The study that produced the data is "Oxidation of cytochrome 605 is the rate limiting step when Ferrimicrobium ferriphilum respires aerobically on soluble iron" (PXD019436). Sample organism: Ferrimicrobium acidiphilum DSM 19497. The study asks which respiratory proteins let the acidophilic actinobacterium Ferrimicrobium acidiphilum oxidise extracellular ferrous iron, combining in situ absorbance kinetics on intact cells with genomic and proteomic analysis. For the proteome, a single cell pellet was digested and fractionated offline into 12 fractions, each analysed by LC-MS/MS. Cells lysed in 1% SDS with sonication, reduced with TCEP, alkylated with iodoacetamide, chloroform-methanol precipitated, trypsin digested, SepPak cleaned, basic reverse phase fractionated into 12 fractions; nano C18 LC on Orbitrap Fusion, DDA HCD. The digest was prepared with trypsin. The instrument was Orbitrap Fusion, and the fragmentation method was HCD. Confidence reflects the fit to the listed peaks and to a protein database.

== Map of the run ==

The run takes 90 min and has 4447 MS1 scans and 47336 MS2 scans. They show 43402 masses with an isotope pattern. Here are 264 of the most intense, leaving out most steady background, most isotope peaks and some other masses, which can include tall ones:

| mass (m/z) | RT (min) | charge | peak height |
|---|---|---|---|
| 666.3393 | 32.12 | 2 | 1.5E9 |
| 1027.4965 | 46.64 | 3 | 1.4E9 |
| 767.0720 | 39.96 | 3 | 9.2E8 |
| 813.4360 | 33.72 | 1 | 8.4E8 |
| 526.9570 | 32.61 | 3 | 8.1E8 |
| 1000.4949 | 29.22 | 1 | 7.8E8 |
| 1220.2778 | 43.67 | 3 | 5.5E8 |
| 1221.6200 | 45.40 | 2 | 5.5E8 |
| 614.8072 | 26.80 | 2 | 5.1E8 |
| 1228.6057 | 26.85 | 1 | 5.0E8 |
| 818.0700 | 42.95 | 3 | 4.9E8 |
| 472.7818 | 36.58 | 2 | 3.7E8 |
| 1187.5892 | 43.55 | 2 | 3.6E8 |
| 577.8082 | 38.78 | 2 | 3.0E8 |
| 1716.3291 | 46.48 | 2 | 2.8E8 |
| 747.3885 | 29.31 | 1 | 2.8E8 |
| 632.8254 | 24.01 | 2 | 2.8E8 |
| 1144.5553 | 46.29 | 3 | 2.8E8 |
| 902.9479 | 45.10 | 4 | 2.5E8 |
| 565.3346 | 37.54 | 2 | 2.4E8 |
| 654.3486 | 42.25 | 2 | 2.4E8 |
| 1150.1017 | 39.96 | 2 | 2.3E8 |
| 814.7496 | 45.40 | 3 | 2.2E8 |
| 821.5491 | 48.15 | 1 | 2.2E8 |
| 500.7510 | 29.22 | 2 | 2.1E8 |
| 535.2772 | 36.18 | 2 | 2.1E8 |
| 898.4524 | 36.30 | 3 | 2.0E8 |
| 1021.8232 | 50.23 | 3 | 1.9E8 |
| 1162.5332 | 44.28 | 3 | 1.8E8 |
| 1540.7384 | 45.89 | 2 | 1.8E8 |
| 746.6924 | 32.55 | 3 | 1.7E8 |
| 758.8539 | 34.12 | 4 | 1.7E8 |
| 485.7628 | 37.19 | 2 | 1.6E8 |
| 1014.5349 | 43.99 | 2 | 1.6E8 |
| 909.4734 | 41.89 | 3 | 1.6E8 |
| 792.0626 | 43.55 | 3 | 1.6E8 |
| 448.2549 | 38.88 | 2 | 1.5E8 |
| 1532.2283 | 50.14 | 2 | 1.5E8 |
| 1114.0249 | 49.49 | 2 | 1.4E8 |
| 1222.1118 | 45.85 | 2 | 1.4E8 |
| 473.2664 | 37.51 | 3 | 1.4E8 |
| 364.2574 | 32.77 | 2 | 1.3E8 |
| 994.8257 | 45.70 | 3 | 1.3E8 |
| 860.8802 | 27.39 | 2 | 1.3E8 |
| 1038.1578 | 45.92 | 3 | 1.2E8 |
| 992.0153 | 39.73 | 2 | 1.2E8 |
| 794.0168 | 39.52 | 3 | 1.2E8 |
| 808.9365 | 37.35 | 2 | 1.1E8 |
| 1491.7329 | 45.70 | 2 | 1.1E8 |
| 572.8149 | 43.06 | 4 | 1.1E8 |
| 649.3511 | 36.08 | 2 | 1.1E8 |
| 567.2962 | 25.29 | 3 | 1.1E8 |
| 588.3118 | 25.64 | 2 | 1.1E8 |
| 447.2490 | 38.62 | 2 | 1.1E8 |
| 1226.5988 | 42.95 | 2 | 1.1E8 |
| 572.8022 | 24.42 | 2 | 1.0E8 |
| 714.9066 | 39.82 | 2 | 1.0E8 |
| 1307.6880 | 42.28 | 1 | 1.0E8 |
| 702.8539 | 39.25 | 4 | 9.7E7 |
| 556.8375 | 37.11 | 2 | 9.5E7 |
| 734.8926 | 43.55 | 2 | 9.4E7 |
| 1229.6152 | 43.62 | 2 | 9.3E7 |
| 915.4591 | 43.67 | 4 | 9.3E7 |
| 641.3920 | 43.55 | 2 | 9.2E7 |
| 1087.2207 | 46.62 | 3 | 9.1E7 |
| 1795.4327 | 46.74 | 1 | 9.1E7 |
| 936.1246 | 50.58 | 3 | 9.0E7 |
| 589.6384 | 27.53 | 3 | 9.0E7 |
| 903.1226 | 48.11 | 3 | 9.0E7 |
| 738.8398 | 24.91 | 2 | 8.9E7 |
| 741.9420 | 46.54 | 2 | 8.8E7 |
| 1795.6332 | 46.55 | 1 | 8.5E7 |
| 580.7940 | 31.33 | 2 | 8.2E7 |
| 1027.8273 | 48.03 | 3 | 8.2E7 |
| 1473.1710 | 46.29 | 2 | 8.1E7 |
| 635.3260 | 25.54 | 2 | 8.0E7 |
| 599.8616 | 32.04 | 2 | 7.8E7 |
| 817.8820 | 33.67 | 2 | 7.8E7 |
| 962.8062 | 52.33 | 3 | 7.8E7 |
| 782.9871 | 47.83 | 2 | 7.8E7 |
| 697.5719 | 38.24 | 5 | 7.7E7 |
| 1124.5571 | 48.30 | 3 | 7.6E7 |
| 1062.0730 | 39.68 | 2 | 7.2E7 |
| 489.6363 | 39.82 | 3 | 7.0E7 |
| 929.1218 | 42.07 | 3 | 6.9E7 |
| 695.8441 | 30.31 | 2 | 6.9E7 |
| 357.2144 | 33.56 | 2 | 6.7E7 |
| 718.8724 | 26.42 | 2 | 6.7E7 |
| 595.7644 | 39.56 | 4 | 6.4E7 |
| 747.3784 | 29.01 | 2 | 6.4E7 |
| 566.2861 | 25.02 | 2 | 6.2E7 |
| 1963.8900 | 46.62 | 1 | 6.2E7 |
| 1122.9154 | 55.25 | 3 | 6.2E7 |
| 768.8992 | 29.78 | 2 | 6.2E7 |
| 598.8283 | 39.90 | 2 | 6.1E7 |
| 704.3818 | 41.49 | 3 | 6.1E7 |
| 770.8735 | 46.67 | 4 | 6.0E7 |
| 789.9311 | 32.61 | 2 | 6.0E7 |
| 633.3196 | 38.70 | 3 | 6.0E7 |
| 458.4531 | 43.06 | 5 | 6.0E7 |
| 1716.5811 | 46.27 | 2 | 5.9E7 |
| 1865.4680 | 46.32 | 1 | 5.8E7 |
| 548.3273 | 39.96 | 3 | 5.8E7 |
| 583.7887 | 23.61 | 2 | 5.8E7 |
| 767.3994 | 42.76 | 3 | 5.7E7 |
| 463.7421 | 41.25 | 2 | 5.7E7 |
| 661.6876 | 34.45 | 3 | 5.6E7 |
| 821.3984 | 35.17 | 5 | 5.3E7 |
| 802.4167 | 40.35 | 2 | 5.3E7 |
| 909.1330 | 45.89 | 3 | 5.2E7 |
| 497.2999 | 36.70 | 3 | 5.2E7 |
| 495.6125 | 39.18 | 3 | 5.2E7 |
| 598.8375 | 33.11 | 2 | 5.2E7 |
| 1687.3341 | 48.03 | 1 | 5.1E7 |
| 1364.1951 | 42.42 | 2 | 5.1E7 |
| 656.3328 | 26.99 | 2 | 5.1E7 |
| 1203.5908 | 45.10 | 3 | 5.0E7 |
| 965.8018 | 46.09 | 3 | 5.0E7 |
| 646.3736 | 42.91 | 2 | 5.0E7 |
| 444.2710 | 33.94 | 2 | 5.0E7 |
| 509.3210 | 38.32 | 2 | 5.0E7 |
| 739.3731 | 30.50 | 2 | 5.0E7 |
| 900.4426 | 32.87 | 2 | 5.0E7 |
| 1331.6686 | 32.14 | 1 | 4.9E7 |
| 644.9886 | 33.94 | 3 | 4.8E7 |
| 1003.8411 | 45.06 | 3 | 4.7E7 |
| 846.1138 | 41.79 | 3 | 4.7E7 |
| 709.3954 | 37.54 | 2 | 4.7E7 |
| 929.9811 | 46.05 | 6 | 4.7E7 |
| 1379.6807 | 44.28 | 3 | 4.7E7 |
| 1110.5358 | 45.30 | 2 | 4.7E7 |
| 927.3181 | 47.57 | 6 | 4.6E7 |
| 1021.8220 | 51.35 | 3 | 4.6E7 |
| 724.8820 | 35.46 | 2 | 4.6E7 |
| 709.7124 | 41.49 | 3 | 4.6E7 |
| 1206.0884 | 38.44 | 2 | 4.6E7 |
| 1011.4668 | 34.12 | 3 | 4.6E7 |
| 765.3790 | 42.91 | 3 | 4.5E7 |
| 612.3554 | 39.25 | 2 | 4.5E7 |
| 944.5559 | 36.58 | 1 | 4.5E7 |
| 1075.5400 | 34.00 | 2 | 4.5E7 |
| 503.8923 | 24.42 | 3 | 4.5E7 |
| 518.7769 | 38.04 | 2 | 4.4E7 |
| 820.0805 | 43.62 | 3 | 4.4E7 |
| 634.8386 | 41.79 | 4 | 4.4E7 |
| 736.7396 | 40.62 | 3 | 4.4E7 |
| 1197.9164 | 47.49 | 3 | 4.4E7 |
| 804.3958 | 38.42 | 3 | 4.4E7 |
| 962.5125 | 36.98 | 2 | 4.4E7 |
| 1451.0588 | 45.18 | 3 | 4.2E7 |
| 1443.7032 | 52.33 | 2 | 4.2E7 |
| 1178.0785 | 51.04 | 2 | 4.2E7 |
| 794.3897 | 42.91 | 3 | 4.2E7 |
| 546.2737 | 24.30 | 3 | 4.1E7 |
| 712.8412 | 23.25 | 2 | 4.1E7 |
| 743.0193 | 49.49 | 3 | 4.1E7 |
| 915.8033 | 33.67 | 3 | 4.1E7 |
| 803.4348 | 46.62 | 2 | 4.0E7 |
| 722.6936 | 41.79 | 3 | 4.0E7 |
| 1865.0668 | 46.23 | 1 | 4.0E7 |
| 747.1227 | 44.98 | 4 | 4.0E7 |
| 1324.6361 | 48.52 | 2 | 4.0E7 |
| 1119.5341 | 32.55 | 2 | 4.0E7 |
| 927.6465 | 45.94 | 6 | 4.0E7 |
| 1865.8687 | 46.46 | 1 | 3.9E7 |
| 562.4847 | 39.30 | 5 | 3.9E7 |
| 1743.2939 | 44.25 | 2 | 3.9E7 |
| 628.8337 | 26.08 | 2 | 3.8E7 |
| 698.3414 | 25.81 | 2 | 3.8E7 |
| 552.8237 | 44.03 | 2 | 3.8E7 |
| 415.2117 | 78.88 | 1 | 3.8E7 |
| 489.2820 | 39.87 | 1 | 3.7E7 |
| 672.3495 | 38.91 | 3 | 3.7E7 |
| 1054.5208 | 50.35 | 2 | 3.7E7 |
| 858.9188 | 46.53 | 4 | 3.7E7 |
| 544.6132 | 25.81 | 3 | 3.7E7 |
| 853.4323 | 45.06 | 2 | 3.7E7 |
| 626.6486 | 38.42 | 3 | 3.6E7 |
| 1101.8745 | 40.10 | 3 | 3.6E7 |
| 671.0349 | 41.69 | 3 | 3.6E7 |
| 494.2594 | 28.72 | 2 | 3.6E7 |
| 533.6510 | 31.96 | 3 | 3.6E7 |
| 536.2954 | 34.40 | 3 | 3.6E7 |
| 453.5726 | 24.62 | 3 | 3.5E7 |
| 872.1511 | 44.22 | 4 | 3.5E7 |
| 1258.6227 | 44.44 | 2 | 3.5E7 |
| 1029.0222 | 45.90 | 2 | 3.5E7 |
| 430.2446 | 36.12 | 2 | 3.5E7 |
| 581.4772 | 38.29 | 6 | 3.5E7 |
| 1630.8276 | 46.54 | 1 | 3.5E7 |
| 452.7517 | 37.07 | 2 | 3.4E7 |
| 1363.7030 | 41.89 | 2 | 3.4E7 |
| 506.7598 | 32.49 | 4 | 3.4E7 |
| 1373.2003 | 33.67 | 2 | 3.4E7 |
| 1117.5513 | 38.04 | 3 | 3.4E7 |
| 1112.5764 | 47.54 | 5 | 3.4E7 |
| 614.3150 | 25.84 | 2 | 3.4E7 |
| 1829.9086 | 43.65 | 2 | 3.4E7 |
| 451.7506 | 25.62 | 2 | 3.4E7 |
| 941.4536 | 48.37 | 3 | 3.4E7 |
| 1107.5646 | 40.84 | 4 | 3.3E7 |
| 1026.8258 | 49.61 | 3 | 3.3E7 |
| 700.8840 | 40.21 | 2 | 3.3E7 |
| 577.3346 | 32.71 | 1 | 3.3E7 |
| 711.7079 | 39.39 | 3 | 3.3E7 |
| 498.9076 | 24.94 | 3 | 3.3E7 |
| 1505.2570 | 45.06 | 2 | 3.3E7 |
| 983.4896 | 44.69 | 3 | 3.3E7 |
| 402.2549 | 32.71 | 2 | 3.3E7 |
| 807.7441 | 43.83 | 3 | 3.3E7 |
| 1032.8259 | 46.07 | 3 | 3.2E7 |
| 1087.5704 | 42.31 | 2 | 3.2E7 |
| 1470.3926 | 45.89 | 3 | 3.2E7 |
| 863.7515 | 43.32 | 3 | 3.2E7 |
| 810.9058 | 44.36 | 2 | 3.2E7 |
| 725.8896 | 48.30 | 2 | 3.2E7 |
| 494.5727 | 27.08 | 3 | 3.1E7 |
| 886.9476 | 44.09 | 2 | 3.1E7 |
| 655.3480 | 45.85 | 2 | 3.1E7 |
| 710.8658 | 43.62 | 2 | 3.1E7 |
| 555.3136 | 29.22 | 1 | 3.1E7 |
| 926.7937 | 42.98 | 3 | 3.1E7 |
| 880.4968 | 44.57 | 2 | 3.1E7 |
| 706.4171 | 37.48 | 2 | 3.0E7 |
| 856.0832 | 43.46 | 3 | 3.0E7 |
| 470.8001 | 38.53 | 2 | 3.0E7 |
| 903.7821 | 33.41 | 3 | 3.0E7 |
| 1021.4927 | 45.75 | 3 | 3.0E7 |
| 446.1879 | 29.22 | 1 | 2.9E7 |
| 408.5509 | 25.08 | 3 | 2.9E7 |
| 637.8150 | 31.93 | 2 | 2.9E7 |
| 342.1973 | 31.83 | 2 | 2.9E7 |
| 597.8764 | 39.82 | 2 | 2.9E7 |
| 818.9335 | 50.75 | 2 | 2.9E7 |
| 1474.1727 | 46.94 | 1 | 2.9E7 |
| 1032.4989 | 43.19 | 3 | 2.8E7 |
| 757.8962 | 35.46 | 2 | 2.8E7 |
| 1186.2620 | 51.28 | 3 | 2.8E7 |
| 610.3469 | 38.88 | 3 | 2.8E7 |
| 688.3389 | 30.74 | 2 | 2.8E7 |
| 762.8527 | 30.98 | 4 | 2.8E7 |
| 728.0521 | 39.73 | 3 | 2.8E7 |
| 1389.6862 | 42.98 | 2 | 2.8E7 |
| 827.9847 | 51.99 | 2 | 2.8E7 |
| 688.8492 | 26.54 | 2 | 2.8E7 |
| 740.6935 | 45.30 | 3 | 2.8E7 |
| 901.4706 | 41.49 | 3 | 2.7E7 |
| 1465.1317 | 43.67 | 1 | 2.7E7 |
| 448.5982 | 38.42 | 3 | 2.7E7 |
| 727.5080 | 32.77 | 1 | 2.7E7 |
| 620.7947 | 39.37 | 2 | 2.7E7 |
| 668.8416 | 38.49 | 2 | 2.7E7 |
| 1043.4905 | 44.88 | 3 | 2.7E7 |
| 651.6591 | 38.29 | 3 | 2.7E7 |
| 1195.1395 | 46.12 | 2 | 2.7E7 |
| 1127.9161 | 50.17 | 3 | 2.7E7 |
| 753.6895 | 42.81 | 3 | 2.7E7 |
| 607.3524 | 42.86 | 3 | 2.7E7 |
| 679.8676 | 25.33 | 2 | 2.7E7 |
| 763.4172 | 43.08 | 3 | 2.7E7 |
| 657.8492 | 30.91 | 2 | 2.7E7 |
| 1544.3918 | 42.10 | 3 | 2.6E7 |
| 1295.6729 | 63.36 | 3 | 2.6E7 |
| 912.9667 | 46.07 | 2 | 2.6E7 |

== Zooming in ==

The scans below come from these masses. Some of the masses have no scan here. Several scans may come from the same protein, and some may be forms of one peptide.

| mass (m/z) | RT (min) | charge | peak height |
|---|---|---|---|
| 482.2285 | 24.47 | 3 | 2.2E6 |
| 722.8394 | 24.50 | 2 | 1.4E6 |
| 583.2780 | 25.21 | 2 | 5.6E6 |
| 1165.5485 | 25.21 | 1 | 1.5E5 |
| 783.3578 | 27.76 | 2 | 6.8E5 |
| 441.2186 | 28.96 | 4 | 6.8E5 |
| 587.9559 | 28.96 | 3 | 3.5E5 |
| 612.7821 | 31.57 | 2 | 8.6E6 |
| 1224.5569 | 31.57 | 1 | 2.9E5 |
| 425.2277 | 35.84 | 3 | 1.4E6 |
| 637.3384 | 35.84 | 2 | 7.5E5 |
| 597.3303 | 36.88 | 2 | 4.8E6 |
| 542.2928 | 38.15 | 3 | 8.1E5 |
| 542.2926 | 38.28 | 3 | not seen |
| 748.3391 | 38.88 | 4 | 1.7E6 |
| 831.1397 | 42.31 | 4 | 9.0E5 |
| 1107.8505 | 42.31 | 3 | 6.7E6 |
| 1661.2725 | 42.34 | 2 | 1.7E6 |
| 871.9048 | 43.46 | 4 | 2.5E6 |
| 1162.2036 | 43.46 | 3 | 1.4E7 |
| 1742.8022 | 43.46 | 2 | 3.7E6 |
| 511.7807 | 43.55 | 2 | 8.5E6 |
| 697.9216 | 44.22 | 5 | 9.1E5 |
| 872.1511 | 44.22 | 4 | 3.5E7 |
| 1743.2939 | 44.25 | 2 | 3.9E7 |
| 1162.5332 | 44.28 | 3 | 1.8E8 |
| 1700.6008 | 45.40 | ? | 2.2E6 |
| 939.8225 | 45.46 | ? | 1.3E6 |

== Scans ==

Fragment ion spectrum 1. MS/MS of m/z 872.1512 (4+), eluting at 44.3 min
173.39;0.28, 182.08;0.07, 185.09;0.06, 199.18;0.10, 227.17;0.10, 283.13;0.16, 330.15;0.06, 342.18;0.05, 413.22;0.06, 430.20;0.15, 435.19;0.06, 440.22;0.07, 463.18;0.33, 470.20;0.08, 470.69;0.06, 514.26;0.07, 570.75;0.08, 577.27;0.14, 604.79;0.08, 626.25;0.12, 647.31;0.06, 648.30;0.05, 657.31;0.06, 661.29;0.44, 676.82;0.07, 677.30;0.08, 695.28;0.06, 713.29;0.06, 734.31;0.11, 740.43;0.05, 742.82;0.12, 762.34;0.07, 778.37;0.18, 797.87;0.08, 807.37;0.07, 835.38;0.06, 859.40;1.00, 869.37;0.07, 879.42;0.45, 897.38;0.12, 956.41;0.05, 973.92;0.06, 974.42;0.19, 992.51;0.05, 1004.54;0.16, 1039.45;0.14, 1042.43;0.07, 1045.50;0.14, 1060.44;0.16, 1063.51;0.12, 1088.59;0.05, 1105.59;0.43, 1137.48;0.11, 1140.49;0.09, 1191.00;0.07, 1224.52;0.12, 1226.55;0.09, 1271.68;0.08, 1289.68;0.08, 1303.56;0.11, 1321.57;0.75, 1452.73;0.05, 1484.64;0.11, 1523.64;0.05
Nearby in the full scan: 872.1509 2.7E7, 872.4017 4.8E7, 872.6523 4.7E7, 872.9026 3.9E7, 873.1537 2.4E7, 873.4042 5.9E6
Peptide matches:
* LLPPFATTYTPSYSGAGGGYYPSYDPN[Deamidated]GHAVTY | 95%
Source protein: cytochrome-c oxidase (ctaC2, A0A0D8FR91)
Assigned peaks: 182.08: y1, 185.09: int PS, 199.18: a2, 227.17: b2, 283.13: y2, 342.18: int PPF, 413.22: int PPFA, 430.20: y8++, 435.19: int PSYS, 463.18: int PSYD, 514.26: int PPFAT, 577.27: int PN[Deamidated]GHAV, 647.31: y6, 661.29: y12++, 734.31: y13-NH3++, 740.43: b7, 742.82: y13++, 762.34: y7, 859.40: y8, 956.41: y9-H2O, 973.92: y19++, 974.42: y9, 1004.54: b9, 1105.59: b10, 1137.48: y10, 1191.00: y23++, 1224.52: y11, 1271.68: b12-H2O, 1289.68: b12, 1303.56: y12-H2O, 1321.57: y12, 1452.73: b13, 1484.64: y13

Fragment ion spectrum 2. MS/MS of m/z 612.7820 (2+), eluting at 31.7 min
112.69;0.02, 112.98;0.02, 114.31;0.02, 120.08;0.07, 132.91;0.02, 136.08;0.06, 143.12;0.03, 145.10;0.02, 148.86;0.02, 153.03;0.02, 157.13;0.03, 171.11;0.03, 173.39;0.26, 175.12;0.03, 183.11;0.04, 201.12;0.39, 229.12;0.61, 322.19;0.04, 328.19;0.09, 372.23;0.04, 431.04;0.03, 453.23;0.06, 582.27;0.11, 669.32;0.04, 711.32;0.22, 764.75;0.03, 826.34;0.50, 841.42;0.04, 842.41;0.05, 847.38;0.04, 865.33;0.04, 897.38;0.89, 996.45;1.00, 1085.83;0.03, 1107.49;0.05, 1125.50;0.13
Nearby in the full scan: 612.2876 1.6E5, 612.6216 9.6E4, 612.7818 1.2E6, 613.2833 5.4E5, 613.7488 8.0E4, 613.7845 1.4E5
Peptide matches:
* VEVADEEMFR | 99%
Source protein: Cell division protein SepF (sepF, A0A0D8FWK0)
Assigned peaks: 120.08: immonium F, 143.12: int VA-CO, 171.11: int VA, 175.12: y1, 201.12: a2, 229.12: b2, 322.19: y2, 328.19: b3, 453.23: y3, 582.27: y4, 711.32: y5, 826.34: y6, 897.38: y7, 996.45: y8, 1107.49: y9-H2O, 1125.50: y9

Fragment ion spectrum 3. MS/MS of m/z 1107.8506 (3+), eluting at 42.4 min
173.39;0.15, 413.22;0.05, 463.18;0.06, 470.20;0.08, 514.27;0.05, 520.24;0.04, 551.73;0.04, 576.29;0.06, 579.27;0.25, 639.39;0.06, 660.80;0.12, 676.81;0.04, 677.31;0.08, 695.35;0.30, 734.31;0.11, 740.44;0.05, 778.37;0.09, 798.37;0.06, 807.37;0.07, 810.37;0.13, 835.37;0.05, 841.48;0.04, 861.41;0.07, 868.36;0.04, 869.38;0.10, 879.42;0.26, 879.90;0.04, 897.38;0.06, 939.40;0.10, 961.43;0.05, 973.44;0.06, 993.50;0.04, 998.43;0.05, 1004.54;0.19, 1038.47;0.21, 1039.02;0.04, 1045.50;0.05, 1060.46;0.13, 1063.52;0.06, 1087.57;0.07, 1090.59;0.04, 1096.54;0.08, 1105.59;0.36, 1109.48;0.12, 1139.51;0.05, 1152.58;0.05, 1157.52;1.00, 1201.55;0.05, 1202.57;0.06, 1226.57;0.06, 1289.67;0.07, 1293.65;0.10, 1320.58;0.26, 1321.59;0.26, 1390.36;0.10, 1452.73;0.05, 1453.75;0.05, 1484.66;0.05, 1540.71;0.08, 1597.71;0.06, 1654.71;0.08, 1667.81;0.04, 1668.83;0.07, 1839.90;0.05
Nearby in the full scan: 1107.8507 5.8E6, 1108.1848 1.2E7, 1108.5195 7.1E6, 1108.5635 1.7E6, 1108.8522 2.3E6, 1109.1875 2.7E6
Against scan 1, this peptide measures about 164.05 Da lighter. Recurring here: that scan's b7, b9, b10, b12 and b13. Shifted by that mass: scan 1's y8 to 695.35 (y7 here), y9 to 810.37 (y8 here), y10 to 973.44 (y9 here), y11 to 1060.46 (y10 here), y12 to 1157.52 (y11 here).
Peptide matches:
* LLPPFATTYTPSYSGAGGGYYPSYDPNGHAVT | 90%
Source protein: cytochrome-c oxidase (ctaC2, A0A0D8FR91)
Assigned peaks: 413.22: int PPFA, 463.18: int PSYD, 514.27: int PPFAT, 576.29: int PNGHAV, 579.27: y11++, 639.39: b6, 660.80: y12++, 695.35: y7, 740.44: b7, 810.37: y8, 841.48: b8, 973.44: y9, 1004.54: b9, 1060.46: y10, 1087.57: b10-H2O, 1105.59: b10, 1139.51: y11-H2O, 1157.52: y11, 1289.67: b12, 1320.58: y12, 1321.59: y12 isotope, 1452.73: b13, 1654.71: y16

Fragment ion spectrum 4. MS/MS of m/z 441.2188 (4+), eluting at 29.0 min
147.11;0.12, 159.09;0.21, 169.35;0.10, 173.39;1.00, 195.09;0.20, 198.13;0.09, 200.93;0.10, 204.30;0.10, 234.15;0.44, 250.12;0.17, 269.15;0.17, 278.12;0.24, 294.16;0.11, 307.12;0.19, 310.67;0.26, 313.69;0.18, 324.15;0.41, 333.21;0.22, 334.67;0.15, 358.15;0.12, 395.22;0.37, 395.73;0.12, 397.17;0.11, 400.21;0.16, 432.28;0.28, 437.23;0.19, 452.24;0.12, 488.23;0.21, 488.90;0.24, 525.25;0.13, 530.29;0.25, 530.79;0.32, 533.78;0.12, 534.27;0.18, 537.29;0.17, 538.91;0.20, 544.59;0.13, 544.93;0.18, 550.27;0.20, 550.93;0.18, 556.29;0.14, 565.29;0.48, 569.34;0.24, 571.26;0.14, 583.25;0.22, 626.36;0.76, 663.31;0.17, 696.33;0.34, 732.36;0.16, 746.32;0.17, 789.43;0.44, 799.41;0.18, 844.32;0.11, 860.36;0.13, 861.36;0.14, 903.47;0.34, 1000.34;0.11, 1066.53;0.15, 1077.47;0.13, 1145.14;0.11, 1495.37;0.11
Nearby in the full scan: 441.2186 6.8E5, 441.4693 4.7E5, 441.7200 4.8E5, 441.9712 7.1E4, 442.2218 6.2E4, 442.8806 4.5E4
Peptide matches:
* IWHGAMYNYGHVVSK | 99%
Source protein: cytochrome-c oxidase (ctaC2, A0A0D8FR91)
Assigned peaks: 147.11: y1, 159.09: immonium W, 195.09: int HG, 234.15: y2, 250.12: int YN-CO, 278.12: int YN, 294.16: int GHV, 313.69: y6++, 324.15: int WH, 333.21: y3, 358.15: int YGH, 395.22: y7++, 397.17: int HGAM, 432.28: y4, 437.23: b3, 452.24: y8++, 488.23: y13+++, 525.25: y9-NH3++, 533.78: y9++, 537.29: a5, 550.27: y14+++, 565.29: b5, 569.34: y5, 626.36: y6, 663.31: y12++, 696.33: b6, 789.43: y7, 903.47: y8, 1066.53: y9

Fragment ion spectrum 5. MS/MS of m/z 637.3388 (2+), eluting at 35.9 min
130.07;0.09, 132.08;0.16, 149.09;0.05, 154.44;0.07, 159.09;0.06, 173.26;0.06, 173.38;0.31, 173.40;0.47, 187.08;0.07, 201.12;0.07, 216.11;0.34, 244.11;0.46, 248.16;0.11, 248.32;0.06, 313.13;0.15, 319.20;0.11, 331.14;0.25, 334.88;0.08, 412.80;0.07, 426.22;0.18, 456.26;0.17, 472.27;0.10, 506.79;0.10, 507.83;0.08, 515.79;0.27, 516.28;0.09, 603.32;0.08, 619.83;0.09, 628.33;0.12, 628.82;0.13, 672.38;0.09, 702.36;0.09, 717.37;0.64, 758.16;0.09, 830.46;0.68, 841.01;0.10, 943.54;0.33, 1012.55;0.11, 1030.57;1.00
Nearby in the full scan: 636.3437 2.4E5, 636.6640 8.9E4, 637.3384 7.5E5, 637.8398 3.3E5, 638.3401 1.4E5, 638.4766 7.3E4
Peptide matches:
* GWSLINFHATK | 99%
Source protein: cytochrome-c oxidase (ctaC2, A0A0D8FR91)
Assigned peaks: 159.09: immonium W, 201.12: int SL, 216.11: a2, 244.11: b2, 248.16: y2, 313.13: b3-H2O, 319.20: y3, 331.14: b3, 426.22: b4-H2O, 456.26: y4, 472.27: y8++, 506.79: y9-H2O++, 515.79: y9++, 603.32: y5, 628.33: prec-H2O++, 628.82: prec-NH3++, 717.37: y6, 830.46: y7, 943.54: y8, 1012.55: y9-H2O, 1030.57: y9

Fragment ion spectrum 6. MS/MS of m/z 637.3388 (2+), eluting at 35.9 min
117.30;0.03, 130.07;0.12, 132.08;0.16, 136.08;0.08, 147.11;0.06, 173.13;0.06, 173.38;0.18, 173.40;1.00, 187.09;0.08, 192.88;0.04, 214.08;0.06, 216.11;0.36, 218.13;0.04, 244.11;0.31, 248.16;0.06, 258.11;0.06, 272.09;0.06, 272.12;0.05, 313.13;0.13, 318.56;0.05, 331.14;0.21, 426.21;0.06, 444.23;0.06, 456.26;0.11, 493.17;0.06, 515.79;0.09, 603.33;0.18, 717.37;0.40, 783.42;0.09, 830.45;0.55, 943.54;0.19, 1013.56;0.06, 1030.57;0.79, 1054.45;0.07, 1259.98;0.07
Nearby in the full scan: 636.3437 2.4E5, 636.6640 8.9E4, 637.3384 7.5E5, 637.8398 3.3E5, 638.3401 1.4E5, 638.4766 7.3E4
The same precursor as scan 5 and at about the same time. The peaks in common include scan 5's y2, y4, y5, y6, y7, y8, y9 and y9++.
Peptide matches:
* GWSLINFHATK | 99%
Source protein: cytochrome-c oxidase (ctaC2, A0A0D8FR91)
Assigned peaks: 147.11: y1, 216.11: a2, 244.11: b2, 248.16: y2, 313.13: b3-H2O, 331.14: b3, 426.21: b4-H2O, 444.23: b4, 456.26: y4, 515.79: y9++, 603.33: y5, 717.37: y6, 830.45: y7, 943.54: y8, 1013.56: y9-NH3, 1030.57: y9

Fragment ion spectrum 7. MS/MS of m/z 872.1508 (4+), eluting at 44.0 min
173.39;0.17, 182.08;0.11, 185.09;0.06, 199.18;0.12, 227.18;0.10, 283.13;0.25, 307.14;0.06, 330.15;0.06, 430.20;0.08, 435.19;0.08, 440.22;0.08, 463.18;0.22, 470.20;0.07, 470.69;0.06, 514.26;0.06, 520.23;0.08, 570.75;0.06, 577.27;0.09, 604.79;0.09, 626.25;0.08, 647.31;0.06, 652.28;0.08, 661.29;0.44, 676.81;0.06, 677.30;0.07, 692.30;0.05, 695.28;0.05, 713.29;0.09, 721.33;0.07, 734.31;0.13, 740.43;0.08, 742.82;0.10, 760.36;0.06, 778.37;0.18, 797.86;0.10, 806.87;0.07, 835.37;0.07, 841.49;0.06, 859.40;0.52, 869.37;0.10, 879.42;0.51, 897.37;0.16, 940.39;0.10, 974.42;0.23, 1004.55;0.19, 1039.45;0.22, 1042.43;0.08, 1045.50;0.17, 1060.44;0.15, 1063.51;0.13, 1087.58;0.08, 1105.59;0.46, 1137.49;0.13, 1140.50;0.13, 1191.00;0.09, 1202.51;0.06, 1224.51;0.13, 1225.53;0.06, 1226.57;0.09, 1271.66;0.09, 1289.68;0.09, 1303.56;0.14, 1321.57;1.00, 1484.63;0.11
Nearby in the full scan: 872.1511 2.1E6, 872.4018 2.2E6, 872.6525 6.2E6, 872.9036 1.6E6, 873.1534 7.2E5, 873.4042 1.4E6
Same precursor as scan 1 and at about the same time. Shared peaks include that scan's y9, y10, y11, y12, y12++, y13, y13++ and y23++.
Peptide matches:
* LLPPFATTYTPSYSGAGGGYYPSYDPN[Deamidated]GHAVTY | 85%
Source protein: cytochrome-c oxidase (ctaC2, A0A0D8FR91)
Assigned peaks: 182.08: y1, 185.09: int PS, 199.18: a2, 227.18: b2, 283.13: y2, 430.20: y8++, 435.19: int PSYS, 463.18: int PSYD, 577.27: int PN[Deamidated]GHAV, 647.31: y6, 652.28: y12-H2O++, 661.29: y12++, 734.31: y13-NH3++, 740.43: b7, 742.82: y13++, 841.49: b8, 859.40: y8, 974.42: y9, 1004.55: b9, 1087.58: b10-H2O, 1105.59: b10, 1137.49: y10, 1191.00: y23++, 1224.51: y11, 1271.66: b12-H2O, 1289.68: b12, 1303.56: y12-H2O, 1321.57: y12, 1484.63: y13

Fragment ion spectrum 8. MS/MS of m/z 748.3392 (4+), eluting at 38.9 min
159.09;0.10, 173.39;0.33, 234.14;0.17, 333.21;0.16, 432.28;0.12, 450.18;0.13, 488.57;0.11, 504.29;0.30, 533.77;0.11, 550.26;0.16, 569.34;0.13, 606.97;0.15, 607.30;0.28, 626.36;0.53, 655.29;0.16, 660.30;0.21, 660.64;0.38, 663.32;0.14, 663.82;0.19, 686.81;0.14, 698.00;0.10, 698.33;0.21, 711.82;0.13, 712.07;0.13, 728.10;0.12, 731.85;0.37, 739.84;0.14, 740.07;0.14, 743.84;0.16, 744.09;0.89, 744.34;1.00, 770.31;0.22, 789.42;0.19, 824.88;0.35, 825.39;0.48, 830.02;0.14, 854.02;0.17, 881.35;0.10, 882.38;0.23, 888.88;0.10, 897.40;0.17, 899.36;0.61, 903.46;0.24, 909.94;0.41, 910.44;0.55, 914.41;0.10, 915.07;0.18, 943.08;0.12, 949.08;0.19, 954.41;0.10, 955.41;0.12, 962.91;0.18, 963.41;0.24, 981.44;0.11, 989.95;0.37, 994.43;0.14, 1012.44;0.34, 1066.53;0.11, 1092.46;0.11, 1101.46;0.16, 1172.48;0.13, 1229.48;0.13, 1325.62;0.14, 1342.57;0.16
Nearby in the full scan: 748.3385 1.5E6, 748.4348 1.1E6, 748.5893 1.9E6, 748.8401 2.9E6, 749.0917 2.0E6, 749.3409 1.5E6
Compared with scan 4, the neutral mass is about 1228.48 Da heavier. Shared peaks include scan 4's y5, y6, y7, y8, y9, y9++, y12++ and y14+++.
Peptide matches:
* FTVRC[Trioxidation]DELC[Carbamidomethyl]GIWHGAMYNYGHVVSK | 85%
Source protein: cytochrome-c oxidase (ctaC2, A0A0D8FR91)
Assigned peaks: 159.09: immonium W, 234.14: y2, 333.21: y3, 432.28: y4, 450.18: b7++, 504.29: b4, 533.77: y9++, 550.26: y14+++, 569.34: y5, 606.97: y16+++, 607.30: y16+++ isotope, 626.36: y6, 655.29: b5, 660.30: y17+++, 660.64: y17+++ isotope, 663.32: y12++, 663.82: y12++ isotope, 698.00: y18+++, 698.33: y18+++ isotope, 731.85: y13++, 743.84: prec-H2O++++, 744.09: prec-NH3++++, 744.34: prec-NH3++++ isotope, 770.31: b6, 789.42: y7, 824.88: y14++, 825.39: y14++ isotope, 881.35: b7-H2O, 888.88: b15-NH3++, 897.40: b15++, 899.36: b7, 903.46: y8, 909.94: y16++, 910.44: y16++ isotope, 962.91: b16++, 963.41: b16++ isotope, 981.44: y17-NH3++, 989.95: y17++, 994.43: b8-H2O, 1012.44: b8, 1066.53: y9, 1092.46: b18-H2O++, 1101.46: b18++, 1172.48: b9, 1229.48: b10, 1325.62: y12, 1342.57: b11

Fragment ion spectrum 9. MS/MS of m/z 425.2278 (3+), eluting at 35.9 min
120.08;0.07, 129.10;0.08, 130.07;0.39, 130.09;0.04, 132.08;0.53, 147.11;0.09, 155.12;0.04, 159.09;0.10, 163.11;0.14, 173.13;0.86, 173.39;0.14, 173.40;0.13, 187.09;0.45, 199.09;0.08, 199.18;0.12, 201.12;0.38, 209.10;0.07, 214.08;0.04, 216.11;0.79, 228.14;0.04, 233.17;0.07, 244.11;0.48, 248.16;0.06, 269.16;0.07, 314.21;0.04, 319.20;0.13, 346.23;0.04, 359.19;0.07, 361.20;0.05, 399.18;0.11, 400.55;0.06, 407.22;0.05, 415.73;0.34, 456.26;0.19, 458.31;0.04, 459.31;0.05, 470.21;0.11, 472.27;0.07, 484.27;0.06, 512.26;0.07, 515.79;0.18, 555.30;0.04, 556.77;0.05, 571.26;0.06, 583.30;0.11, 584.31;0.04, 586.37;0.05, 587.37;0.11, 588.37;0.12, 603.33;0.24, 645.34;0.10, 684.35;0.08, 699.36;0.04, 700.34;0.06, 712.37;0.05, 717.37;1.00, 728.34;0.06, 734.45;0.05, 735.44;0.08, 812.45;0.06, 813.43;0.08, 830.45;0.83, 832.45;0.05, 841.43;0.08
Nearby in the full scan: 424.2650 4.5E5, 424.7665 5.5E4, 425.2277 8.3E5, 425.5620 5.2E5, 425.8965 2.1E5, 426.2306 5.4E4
The same neutral mass as scan 5, at another charge and at about the same time. Recurring here: that scan's y2, y3, y4, y5, y6, y7, y8++ and y9++.
Peptide matches:
* GWSLINFHATK | 99%
Source protein: cytochrome-c oxidase (ctaC2, A0A0D8FR91)
Assigned peaks: 120.08: immonium F, 129.10: y1-H2O, 130.09: y1-NH3, 147.11: y1, 159.09: immonium W, 173.13: int SL-CO, 201.12: int SL, 209.10: int HA, 216.11: a2, 228.14: int IN, 244.11: b2, 248.16: y2, 314.21: int SLI, 319.20: y3, 359.19: y6++, 399.18: int NFH, 407.22: y7-NH3++, 415.73: y7++, 456.26: y4, 470.21: int NFHA, 472.27: y8++, 512.26: int INFH, 515.79: y9++, 603.33: y5, 699.36: y6-H2O, 700.34: y6-NH3, 717.37: y6, 812.45: y7-H2O, 813.43: y7-NH3, 830.45: y7

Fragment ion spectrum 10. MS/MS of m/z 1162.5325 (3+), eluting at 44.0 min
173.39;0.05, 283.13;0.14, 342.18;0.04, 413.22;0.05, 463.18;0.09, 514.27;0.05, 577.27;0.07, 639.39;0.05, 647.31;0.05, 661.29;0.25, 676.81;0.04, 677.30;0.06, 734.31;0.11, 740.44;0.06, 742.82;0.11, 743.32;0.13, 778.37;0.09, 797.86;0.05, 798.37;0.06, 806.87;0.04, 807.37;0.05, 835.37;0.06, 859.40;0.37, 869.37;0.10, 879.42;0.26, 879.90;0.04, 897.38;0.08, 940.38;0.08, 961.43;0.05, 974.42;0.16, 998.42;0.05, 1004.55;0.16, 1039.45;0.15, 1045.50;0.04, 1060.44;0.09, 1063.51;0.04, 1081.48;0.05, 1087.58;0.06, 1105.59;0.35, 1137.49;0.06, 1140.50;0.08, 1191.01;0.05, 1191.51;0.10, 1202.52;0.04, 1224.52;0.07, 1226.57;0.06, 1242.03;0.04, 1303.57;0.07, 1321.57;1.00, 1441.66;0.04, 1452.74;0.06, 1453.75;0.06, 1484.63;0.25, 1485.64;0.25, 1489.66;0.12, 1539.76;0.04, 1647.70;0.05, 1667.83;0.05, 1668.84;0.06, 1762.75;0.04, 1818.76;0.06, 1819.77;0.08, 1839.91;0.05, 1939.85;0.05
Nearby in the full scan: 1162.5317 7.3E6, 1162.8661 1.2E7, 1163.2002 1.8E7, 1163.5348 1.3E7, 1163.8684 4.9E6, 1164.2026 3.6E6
Same neutral mass as scan 1, at another charge and at about the same time. Shared peaks include scan 1's y9, y10, y11, y12, y12++, y13, y13++ and y23++.
Peptide matches:
* LLPPFATTYTPSYSGAGGGYYPSYDPN[Deamidated]GHAVTY | 95%
Source protein: cytochrome-c oxidase (ctaC2, A0A0D8FR91)
Assigned peaks: 283.13: y2, 342.18: int PPF, 413.22: int PPFA, 463.18: int PSYD, 514.27: int PPFAT, 577.27: int PN[Deamidated]GHAV, 639.39: b6, 647.31: y6, 661.29: y12++, 734.31: y13-NH3++, 740.44: b7, 742.82: y13++, 743.32: y13++ isotope, 859.40: y8, 974.42: y9, 1004.55: b9, 1087.58: b10-H2O, 1105.59: b10, 1137.49: y10, 1191.01: y23++, 1191.51: y23++ isotope, 1224.52: y11, 1303.57: y12-H2O, 1321.57: y12, 1452.74: b13, 1453.75: b13 isotope, 1484.63: y13, 1485.64: y13 isotope, 1539.76: b14, 1647.70: y14, 1667.83: b16, 1668.84: b16 isotope, 1818.76: y17, 1819.77: y17 isotope

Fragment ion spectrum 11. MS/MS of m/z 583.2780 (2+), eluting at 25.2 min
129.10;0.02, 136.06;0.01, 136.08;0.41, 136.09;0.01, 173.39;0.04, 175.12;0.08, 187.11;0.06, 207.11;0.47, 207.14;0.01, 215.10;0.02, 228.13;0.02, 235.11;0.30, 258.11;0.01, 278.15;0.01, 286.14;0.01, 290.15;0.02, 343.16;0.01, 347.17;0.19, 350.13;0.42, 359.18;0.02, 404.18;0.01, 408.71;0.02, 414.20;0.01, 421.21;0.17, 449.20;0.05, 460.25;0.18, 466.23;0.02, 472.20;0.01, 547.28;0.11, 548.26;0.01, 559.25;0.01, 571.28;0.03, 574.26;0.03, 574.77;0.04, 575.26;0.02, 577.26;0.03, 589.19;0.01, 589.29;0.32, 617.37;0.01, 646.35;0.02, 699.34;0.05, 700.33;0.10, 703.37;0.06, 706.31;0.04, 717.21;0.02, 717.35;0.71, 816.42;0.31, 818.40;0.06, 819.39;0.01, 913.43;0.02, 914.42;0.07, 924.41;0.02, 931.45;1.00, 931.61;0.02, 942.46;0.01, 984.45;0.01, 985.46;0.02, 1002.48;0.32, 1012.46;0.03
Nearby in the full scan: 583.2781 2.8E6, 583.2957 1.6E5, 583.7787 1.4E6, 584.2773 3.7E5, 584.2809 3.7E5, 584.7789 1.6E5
Peptide matches:
* YADVQEIGDR | 99%
Source protein: Cell division protein SepF (sepF, A0A0D8FWK0)
Assigned peaks: 136.08: immonium Y, 175.12: y1, 187.11: int DV-CO, 207.11: a2, 215.10: int DV, 228.13: int VQ, 235.11: b2, 258.11: int QE, 286.14: int ADV, 290.15: y2, 343.16: int DVQ, 347.17: y3, 350.13: b3, 359.18: y6++, 408.71: y7++, 421.21: a4, 449.20: b4, 460.25: y4, 466.23: y8++, 559.25: b5-H2O, 571.28: y5-H2O, 574.77: prec-NH3++, 577.26: b5, 589.29: y5, 699.34: y6-H2O, 700.33: y6-NH3, 706.31: b6, 717.35: y6, 816.42: y7, 819.39: b7, 913.43: y8-H2O, 914.42: y8-NH3, 931.45: y8, 985.46: y9-NH3, 1002.48: y9
Further peaks fit a co-eluting peptide: AYNDGVGSLDR (2+, m/z 583.78): 547.28: y5, 646.35: y6, 703.37: y7, 818.40: y8

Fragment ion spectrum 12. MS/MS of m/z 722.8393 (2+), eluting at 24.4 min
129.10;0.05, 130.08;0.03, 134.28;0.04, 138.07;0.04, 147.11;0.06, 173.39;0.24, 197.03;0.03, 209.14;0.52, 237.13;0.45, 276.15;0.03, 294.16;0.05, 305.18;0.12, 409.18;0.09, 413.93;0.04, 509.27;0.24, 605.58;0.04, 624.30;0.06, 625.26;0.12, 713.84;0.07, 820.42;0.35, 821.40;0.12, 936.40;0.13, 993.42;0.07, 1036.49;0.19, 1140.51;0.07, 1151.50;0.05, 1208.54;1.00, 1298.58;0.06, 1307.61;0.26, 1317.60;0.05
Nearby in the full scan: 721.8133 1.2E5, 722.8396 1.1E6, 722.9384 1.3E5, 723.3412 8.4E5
Peptide matches:
* HVGDSEPVDGFSAK | 99%
Source protein: DUF262 domain-containing protein (FEAC_28740, A0A0D8FQI6)
Assigned peaks: 129.10: y1-H2O, 130.08: y1-NH3, 147.11: y1, 209.14: a2, 237.13: b2, 276.15: b3-H2O, 294.16: b3, 305.18: y3, 409.18: b4, 509.27: y5, 624.30: y6, 625.26: b6, 713.84: prec-H2O++, 820.42: y8, 936.40: b9, 993.42: b10, 1036.49: y10, 1140.51: b11, 1151.50: y11, 1208.54: y12, 1298.58: b13, 1307.61: y13

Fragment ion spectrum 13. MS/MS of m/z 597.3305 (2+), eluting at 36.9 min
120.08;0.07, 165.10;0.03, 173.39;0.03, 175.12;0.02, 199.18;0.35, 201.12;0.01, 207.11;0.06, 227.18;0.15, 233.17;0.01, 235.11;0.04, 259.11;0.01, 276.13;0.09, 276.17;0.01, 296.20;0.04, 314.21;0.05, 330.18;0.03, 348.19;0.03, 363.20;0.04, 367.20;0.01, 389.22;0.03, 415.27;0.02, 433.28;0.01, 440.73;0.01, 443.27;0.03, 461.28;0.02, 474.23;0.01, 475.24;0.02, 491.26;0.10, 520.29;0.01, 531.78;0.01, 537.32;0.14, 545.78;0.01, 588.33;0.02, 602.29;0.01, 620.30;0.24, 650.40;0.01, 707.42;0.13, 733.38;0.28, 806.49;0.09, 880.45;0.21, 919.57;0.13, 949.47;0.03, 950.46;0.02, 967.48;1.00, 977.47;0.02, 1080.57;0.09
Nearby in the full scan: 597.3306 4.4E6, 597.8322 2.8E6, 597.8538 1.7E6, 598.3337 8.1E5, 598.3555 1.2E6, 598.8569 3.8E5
Peptide matches:
* LLSFLEQSTR | 99%
Source protein: Thymidylate synthase ThyX (thyX, A0A0D8FYU4)
Assigned peaks: 120.08: immonium F, 175.12: y1, 199.18: a2, 201.12: int LS, 207.11: int SF-CO, 227.18: b2, 235.11: int SF, 276.17: y2, 296.20: b3-H2O, 314.21: b3, 330.18: int LSF-H2O, 348.19: int LSF, 363.20: y3, 367.20: y6++, 433.28: a4, 440.73: y7++, 443.27: b4-H2O, 461.28: b4, 474.23: y4-NH3, 475.24: y8-H2O++, 491.26: y4, 531.78: y9-H2O++, 588.33: prec-H2O++, 602.29: y5-H2O, 620.30: y5, 733.38: y6, 880.45: y7, 949.47: y8-H2O, 950.46: y8-NH3, 967.48: y8, 1080.57: y9
Further peaks fit a co-eluting peptide: FQLVGIPPAPR (2+, m/z 597.85): 276.13: b2, 389.22: b3, 537.32: y5, 650.40: y6, 707.42: y7, 806.49: y8, 919.57: y9

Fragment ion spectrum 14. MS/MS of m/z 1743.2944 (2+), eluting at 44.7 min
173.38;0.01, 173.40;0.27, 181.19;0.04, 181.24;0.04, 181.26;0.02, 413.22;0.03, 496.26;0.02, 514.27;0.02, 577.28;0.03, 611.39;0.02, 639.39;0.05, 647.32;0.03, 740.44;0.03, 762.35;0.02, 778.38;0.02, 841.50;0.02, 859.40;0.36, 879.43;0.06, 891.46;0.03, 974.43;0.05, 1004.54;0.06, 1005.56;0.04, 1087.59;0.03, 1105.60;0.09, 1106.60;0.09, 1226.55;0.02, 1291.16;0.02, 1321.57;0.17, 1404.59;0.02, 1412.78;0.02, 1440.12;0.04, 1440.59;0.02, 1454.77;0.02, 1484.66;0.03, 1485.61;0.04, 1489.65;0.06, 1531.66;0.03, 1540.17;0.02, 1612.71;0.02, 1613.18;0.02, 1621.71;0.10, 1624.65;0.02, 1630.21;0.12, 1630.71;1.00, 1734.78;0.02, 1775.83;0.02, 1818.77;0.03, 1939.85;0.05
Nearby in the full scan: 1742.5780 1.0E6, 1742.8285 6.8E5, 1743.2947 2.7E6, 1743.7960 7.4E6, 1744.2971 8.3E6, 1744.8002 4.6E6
Same neutral mass as scan 7, in a different charge state. The peaks in common include scan 7's b7, b9, b10, y6, y8, y9, y12 and y13.
Peptide matches:
* LLPPFATTYTPSYSGAGGGYYPSYDPN[Deamidated]GHAVTY | 90%
Source protein: cytochrome-c oxidase (ctaC2, A0A0D8FR91)
Assigned peaks: 413.22: int PPFA, 514.27: int PPFAT, 577.28: int PN[Deamidated]GHAV, 611.39: a6, 639.39: b6, 647.32: y6, 740.44: b7, 762.35: y7, 859.40: y8, 974.43: y9, 1004.54: b9, 1087.59: b10-H2O, 1105.60: b10, 1106.60: b10 isotope, 1321.57: y12, 1484.66: y13, 1621.71: y31-NH3++, 1630.21: y31++, 1734.78: prec-NH3++, 1818.77: y17

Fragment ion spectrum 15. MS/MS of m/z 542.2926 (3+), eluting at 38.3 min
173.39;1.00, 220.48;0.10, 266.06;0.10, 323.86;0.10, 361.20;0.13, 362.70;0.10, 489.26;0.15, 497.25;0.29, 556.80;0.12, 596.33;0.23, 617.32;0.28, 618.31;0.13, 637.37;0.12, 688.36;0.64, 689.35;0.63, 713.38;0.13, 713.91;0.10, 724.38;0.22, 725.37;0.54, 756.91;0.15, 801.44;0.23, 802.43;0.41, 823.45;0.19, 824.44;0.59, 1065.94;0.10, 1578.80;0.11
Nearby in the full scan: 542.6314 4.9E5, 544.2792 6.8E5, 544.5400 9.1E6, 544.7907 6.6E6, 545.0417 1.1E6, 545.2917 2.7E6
Peptide matches:
* HM[Oxidation]LVVQVIAQ[Deamidated]QWR | 60%
* HM[Oxidation]LVVQ[Deamidated]VIAQQWR | 30%
Too few site-determining ions to place the modification firmly.
Source protein: cytochrome-c oxidase (ctaC2, A0A0D8FR91)
Assigned peaks (top candidate): 361.20: y2, 362.70: b6++, 489.26: y3, 497.25: b4, 596.33: b5, 618.31: y4, 689.35: y5, 724.38: b6, 802.43: y6, 823.45: b7

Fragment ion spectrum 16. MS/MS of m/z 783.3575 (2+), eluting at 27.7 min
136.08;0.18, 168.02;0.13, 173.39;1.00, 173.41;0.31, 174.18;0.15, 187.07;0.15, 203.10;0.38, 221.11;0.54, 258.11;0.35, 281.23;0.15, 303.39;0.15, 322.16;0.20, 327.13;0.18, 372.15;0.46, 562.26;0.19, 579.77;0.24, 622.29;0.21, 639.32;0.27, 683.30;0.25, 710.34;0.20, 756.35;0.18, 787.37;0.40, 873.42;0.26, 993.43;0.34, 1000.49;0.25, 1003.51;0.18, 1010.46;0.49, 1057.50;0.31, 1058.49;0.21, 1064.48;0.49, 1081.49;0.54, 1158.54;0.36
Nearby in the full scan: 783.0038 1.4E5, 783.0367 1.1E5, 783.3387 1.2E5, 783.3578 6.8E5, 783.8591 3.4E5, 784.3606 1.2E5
Peptide matches:
* ADANPDVNNVAYTTT | 99%
Source protein: cytochrome-c oxidase (ctaC2, A0A0D8FR91)
Assigned peaks: 136.08: immonium Y, 187.07: b2, 203.10: y2-H2O, 221.11: y2, 258.11: b3, 322.16: y3, 327.13: int NPD, 372.15: b4, 683.30: b7, 993.43: b10-NH3, 1010.46: b10, 1081.49: b11

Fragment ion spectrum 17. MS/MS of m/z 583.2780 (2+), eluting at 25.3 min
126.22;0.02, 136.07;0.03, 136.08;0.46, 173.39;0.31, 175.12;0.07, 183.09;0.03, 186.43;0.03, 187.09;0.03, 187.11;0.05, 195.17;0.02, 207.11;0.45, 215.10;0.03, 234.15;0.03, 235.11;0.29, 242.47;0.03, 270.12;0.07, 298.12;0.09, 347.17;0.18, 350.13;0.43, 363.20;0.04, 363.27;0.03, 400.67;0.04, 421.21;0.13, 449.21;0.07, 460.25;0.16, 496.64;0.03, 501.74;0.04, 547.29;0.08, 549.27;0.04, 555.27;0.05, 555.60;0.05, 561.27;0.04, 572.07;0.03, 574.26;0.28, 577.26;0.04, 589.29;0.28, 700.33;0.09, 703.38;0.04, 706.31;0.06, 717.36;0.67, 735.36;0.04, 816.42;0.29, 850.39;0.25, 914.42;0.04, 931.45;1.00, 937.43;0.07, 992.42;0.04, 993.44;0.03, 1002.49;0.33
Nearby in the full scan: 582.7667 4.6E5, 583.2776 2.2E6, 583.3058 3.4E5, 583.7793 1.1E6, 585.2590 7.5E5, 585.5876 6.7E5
Same precursor as scan 11 and at about the same time. Shared peaks include scan 11's y1, y3, y4, y5, y6, y7, y8 and y9.
Peptide matches:
* YADVQEIGDR | 99%
Source protein: Cell division protein SepF (sepF, A0A0D8FWK0)
Assigned peaks: 136.08: immonium Y, 175.12: y1, 187.11: int DV-CO, 207.11: a2, 215.10: int DV, 235.11: b2, 347.17: y3, 350.13: b3, 421.21: a4, 449.21: b4, 460.25: y4, 501.74: y9++, 577.26: b5, 589.29: y5, 700.33: y6-NH3, 706.31: b6, 717.36: y6, 816.42: y7, 914.42: y8-NH3, 931.45: y8, 1002.49: y9

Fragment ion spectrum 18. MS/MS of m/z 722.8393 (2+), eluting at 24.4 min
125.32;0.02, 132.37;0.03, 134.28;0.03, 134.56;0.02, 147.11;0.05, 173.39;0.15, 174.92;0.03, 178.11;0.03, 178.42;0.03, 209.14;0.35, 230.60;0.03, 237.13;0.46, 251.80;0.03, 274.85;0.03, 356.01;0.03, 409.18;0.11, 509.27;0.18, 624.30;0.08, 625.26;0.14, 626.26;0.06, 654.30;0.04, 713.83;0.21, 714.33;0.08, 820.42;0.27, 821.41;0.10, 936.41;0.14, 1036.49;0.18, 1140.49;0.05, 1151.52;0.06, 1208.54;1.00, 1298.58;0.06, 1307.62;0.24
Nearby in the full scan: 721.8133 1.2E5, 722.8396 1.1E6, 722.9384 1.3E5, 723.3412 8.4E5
Same precursor as scan 12 and at about the same time. Shared peaks include that scan's y1, y5, y6, y8, y10, y11, y12 and y13.
Peptide matches:
* HVGDSEPVDGFSAK | 99%
Source protein: DUF262 domain-containing protein (FEAC_28740, A0A0D8FQI6)
Assigned peaks: 147.11: y1, 209.14: a2, 237.13: b2, 409.18: b4, 509.27: y5, 624.30: y6, 625.26: b6, 654.30: y13++, 713.83: prec-H2O++, 714.33: prec-NH3++, 820.42: y8, 936.41: b9, 1036.49: y10, 1140.49: b11, 1151.52: y11, 1208.54: y12, 1298.58: b13, 1307.62: y13

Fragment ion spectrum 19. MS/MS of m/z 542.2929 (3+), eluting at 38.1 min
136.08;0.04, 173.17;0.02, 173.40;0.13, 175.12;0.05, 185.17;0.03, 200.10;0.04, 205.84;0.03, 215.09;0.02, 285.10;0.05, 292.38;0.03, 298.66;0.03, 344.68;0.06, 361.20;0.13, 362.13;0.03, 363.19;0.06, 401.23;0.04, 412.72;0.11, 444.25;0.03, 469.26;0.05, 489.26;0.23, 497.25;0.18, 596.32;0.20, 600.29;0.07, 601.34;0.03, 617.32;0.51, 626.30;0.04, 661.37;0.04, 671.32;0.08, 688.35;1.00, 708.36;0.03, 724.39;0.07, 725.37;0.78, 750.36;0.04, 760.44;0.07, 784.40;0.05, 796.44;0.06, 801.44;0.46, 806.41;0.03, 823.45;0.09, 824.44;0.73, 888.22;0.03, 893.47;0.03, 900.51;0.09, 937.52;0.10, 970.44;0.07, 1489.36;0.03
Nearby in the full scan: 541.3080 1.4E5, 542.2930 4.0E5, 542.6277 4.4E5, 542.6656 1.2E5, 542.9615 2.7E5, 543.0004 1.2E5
Peptide matches:
* HM[Oxidation]LVVQ[Deamidated]VIAQQWR | 95%
Source protein: cytochrome-c oxidase (ctaC2, A0A0D8FR91)
Assigned peaks: 175.12: y1, 200.10: int AQ, 285.10: b2, 298.66: b5++, 344.68: y5++, 361.20: y2, 363.19: b6++, 401.23: y6++, 412.72: b7++, 469.26: b8++, 489.26: y3, 497.25: b4, 596.32: b5, 600.29: y4-NH3, 617.32: y4, 661.37: b6-CH4SO, 671.32: y5-NH3, 688.35: y5, 725.37: b6, 760.44: b7-CH4SO, 796.44: a7, 801.44: y6, 824.44: b7, 900.51: y7, 937.52: b8

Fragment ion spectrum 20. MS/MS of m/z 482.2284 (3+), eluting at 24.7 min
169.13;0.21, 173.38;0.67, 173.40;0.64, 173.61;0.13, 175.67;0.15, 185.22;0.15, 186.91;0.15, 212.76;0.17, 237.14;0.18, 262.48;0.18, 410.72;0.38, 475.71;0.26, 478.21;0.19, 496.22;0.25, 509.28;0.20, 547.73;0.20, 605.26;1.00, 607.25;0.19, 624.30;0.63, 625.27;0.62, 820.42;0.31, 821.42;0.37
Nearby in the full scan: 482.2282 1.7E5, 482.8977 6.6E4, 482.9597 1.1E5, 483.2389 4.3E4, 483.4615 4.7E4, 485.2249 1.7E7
The same neutral mass as scan 12, at another charge and at about the same time. Shared peaks include that scan's b2, b6, y5, y6 and y8.
Peptide matches:
* HVGDSEPVDGFSAK | 90%
Source protein: DUF262 domain-containing protein (FEAC_28740, A0A0D8FQI6)
Assigned peaks: 237.14: b2, 410.72: y8++, 478.21: b5-H2O, 496.22: b5, 509.28: y5, 605.26: b12-H2O++, 607.25: b6-H2O, 624.30: y6, 625.27: b6, 820.42: y8

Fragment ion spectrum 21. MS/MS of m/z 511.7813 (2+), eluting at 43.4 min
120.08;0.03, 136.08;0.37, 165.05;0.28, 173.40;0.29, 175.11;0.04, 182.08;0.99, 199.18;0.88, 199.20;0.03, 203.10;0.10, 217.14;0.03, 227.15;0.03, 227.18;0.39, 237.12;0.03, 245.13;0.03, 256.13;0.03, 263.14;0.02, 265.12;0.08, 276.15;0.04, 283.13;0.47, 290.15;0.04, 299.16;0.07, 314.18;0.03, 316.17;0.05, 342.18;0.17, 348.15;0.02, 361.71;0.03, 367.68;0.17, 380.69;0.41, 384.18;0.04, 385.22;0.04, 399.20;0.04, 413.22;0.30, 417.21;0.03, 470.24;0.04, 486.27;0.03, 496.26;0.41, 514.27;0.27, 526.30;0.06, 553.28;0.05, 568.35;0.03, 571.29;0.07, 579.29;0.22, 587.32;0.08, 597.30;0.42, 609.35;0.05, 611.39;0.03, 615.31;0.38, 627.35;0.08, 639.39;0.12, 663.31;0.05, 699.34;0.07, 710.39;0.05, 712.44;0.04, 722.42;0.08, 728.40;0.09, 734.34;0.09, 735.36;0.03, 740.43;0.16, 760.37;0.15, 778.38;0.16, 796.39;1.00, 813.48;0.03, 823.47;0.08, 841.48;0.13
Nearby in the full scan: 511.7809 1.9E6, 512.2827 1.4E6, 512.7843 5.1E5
Compared with scan 3, the neutral mass is about 2298.98 Da lighter. Shared peaks include scan 3's b6, b7 and b8.
Peptide matches:
* LLPPFATTY | 99%
Source protein: cytochrome-c oxidase (ctaC2, A0A0D8FR91)
Assigned peaks: 120.08: immonium F, 136.08: immonium Y, 175.11: int TT-CO, 182.08: y1, 199.18: a2, 203.10: int TT, 227.18: b2, 245.13: int PF, 265.12: y2-H2O, 283.13: y2, 316.17: int PFA, 342.18: int PPF, 384.18: y3, 413.22: int PPFA, 417.21: int PFAT, 514.27: int PPFAT, 568.35: b5, 611.39: a6, 615.31: int PPFATT, 639.39: b6, 699.34: y6, 712.44: a7, 722.42: b7-H2O, 740.43: b7, 778.38: y7-H2O, 796.39: y7, 813.48: a8, 823.47: b8-H2O, 841.48: b8

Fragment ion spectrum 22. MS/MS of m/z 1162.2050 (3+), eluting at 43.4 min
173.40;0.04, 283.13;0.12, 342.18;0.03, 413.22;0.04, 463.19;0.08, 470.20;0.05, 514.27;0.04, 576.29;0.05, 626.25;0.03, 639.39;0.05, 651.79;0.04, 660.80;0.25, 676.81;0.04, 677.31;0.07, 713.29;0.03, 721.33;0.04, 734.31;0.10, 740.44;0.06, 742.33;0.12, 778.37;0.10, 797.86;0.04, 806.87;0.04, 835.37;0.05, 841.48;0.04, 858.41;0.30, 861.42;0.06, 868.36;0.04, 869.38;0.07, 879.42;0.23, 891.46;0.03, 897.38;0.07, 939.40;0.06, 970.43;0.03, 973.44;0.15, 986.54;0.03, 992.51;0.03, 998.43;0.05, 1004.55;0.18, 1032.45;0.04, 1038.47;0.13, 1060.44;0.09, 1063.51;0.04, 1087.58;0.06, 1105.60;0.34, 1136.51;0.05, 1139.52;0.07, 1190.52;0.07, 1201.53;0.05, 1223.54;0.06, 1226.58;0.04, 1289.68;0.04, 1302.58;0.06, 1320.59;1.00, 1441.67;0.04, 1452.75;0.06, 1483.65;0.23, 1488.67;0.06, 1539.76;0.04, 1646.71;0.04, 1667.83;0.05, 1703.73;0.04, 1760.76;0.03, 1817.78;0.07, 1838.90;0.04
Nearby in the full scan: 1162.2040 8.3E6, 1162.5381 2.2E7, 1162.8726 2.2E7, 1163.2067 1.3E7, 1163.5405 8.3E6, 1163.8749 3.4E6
Compared with scan 7, the neutral mass is about 0.98 Da lighter. Recurring here: scan 7's b7, b8, b9, b10, b12 and y2. Moved by the same mass: that scan's y8 to 858.41, y9 to 973.44, y10 to 1136.51, y11 to 1223.54, y12 to 1320.59.
Peptide matches:
* LLPPFATTYTPSYSGAGGGYYPSYDPNGHAVTY | 99%
Source protein: cytochrome-c oxidase (ctaC2, A0A0D8FR91)
Assigned peaks: 283.13: y2, 342.18: int PPF, 413.22: int PPFA, 463.19: int PSYD, 514.27: int PPFAT, 576.29: int PNGHAV, 639.39: b6, 651.79: y12-H2O++, 660.80: y12++, 740.44: b7, 742.33: y13++, 841.48: b8, 858.41: y8, 973.44: y9, 986.54: b9-H2O, 1004.55: b9, 1087.58: b10-H2O, 1105.60: b10, 1136.51: y10, 1190.52: y23++, 1223.54: y11, 1289.68: b12, 1302.58: y12-H2O, 1320.59: y12, 1452.75: b13, 1483.65: y13, 1539.76: b14, 1646.71: y14, 1667.83: b16, 1703.73: y15, 1760.76: y16, 1817.78: y17, 1838.90: b19

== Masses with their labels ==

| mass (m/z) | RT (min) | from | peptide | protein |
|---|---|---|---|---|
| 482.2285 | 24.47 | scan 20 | HVGDSEPVDGFSAK | DUF262 domain-containing protein (A0A0D8FQI6) |
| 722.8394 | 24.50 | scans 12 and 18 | HVGDSEPVDGFSAK | DUF262 domain-containing protein (A0A0D8FQI6) |
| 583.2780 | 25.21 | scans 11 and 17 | YADVQEIGDR | sepF |
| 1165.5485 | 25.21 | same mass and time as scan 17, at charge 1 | YADVQEIGDR | sepF |
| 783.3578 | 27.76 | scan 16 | ADANPDVNNVAYTTT | ctaC2 |
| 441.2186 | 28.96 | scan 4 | IWHGAMYNYGHVVSK | ctaC2 |
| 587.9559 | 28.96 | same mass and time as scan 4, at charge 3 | IWHGAMYNYGHVVSK | ctaC2 |
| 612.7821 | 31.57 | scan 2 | VEVADEEMFR | sepF |
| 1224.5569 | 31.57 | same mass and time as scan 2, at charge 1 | VEVADEEMFR | sepF |
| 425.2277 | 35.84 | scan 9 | GWSLINFHATK | ctaC2 |
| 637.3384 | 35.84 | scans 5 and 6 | GWSLINFHATK | ctaC2 |
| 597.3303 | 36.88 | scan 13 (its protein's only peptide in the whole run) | LLSFLEQSTR | thyX (rests on one peptide) |
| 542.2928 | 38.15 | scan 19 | HM[Oxidation]LVVQ[Deamidated]VIAQQWR | ctaC2 |
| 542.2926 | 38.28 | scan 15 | HM[Oxidation]LVVQVIAQ[Deamidated]QWR (site uncertain) | ctaC2 |
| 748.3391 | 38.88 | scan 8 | FTVRC[Trioxidation]DELC[Carbamidomethyl]GIWHGAMYNYGHVVSK | ctaC2 |
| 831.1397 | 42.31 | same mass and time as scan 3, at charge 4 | LLPPFATTYTPSYSGAGGGYYPSYDPNGHAVT | ctaC2 |
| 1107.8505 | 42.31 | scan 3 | LLPPFATTYTPSYSGAGGGYYPSYDPNGHAVT | ctaC2 |
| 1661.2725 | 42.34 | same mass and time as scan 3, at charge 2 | LLPPFATTYTPSYSGAGGGYYPSYDPNGHAVT | ctaC2 |
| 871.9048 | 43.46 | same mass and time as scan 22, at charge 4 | LLPPFATTYTPSYSGAGGGYYPSYDPNGHAVTY | ctaC2 |
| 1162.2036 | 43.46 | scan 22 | LLPPFATTYTPSYSGAGGGYYPSYDPNGHAVTY | ctaC2 |
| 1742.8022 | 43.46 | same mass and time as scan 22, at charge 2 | LLPPFATTYTPSYSGAGGGYYPSYDPNGHAVTY | ctaC2 |
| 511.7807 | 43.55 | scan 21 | LLPPFATTY | ctaC2 |
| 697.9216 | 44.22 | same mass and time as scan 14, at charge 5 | LLPPFATTYTPSYSGAGGGYYPSYDPN[Deamidated]GHAVTY | ctaC2 |
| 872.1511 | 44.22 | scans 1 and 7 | LLPPFATTYTPSYSGAGGGYYPSYDPN[Deamidated]GHAVTY | ctaC2 |
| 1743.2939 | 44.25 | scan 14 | LLPPFATTYTPSYSGAGGGYYPSYDPN[Deamidated]GHAVTY | ctaC2 |
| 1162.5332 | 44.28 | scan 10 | LLPPFATTYTPSYSGAGGGYYPSYDPN[Deamidated]GHAVTY | ctaC2 |
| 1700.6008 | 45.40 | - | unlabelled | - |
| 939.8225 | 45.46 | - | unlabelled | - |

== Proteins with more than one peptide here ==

- Scans 1, 3, 4, 5, 6, 7, 8, 9, 10, 14, 15, 16, 19, 21 and 22: 8 peptides of cytochrome-c oxidase (ctaC2, A0A0D8FR91). These scans cover residues 80-90, 150-162, 208-222, 229-253 and 273-305 of its 305 residues.
- Scans 2, 11 and 17: 2 peptides of Cell division protein SepF (sepF, A0A0D8FWK0). These scans cover residues 89-98 and 150-159 of its 174 residues.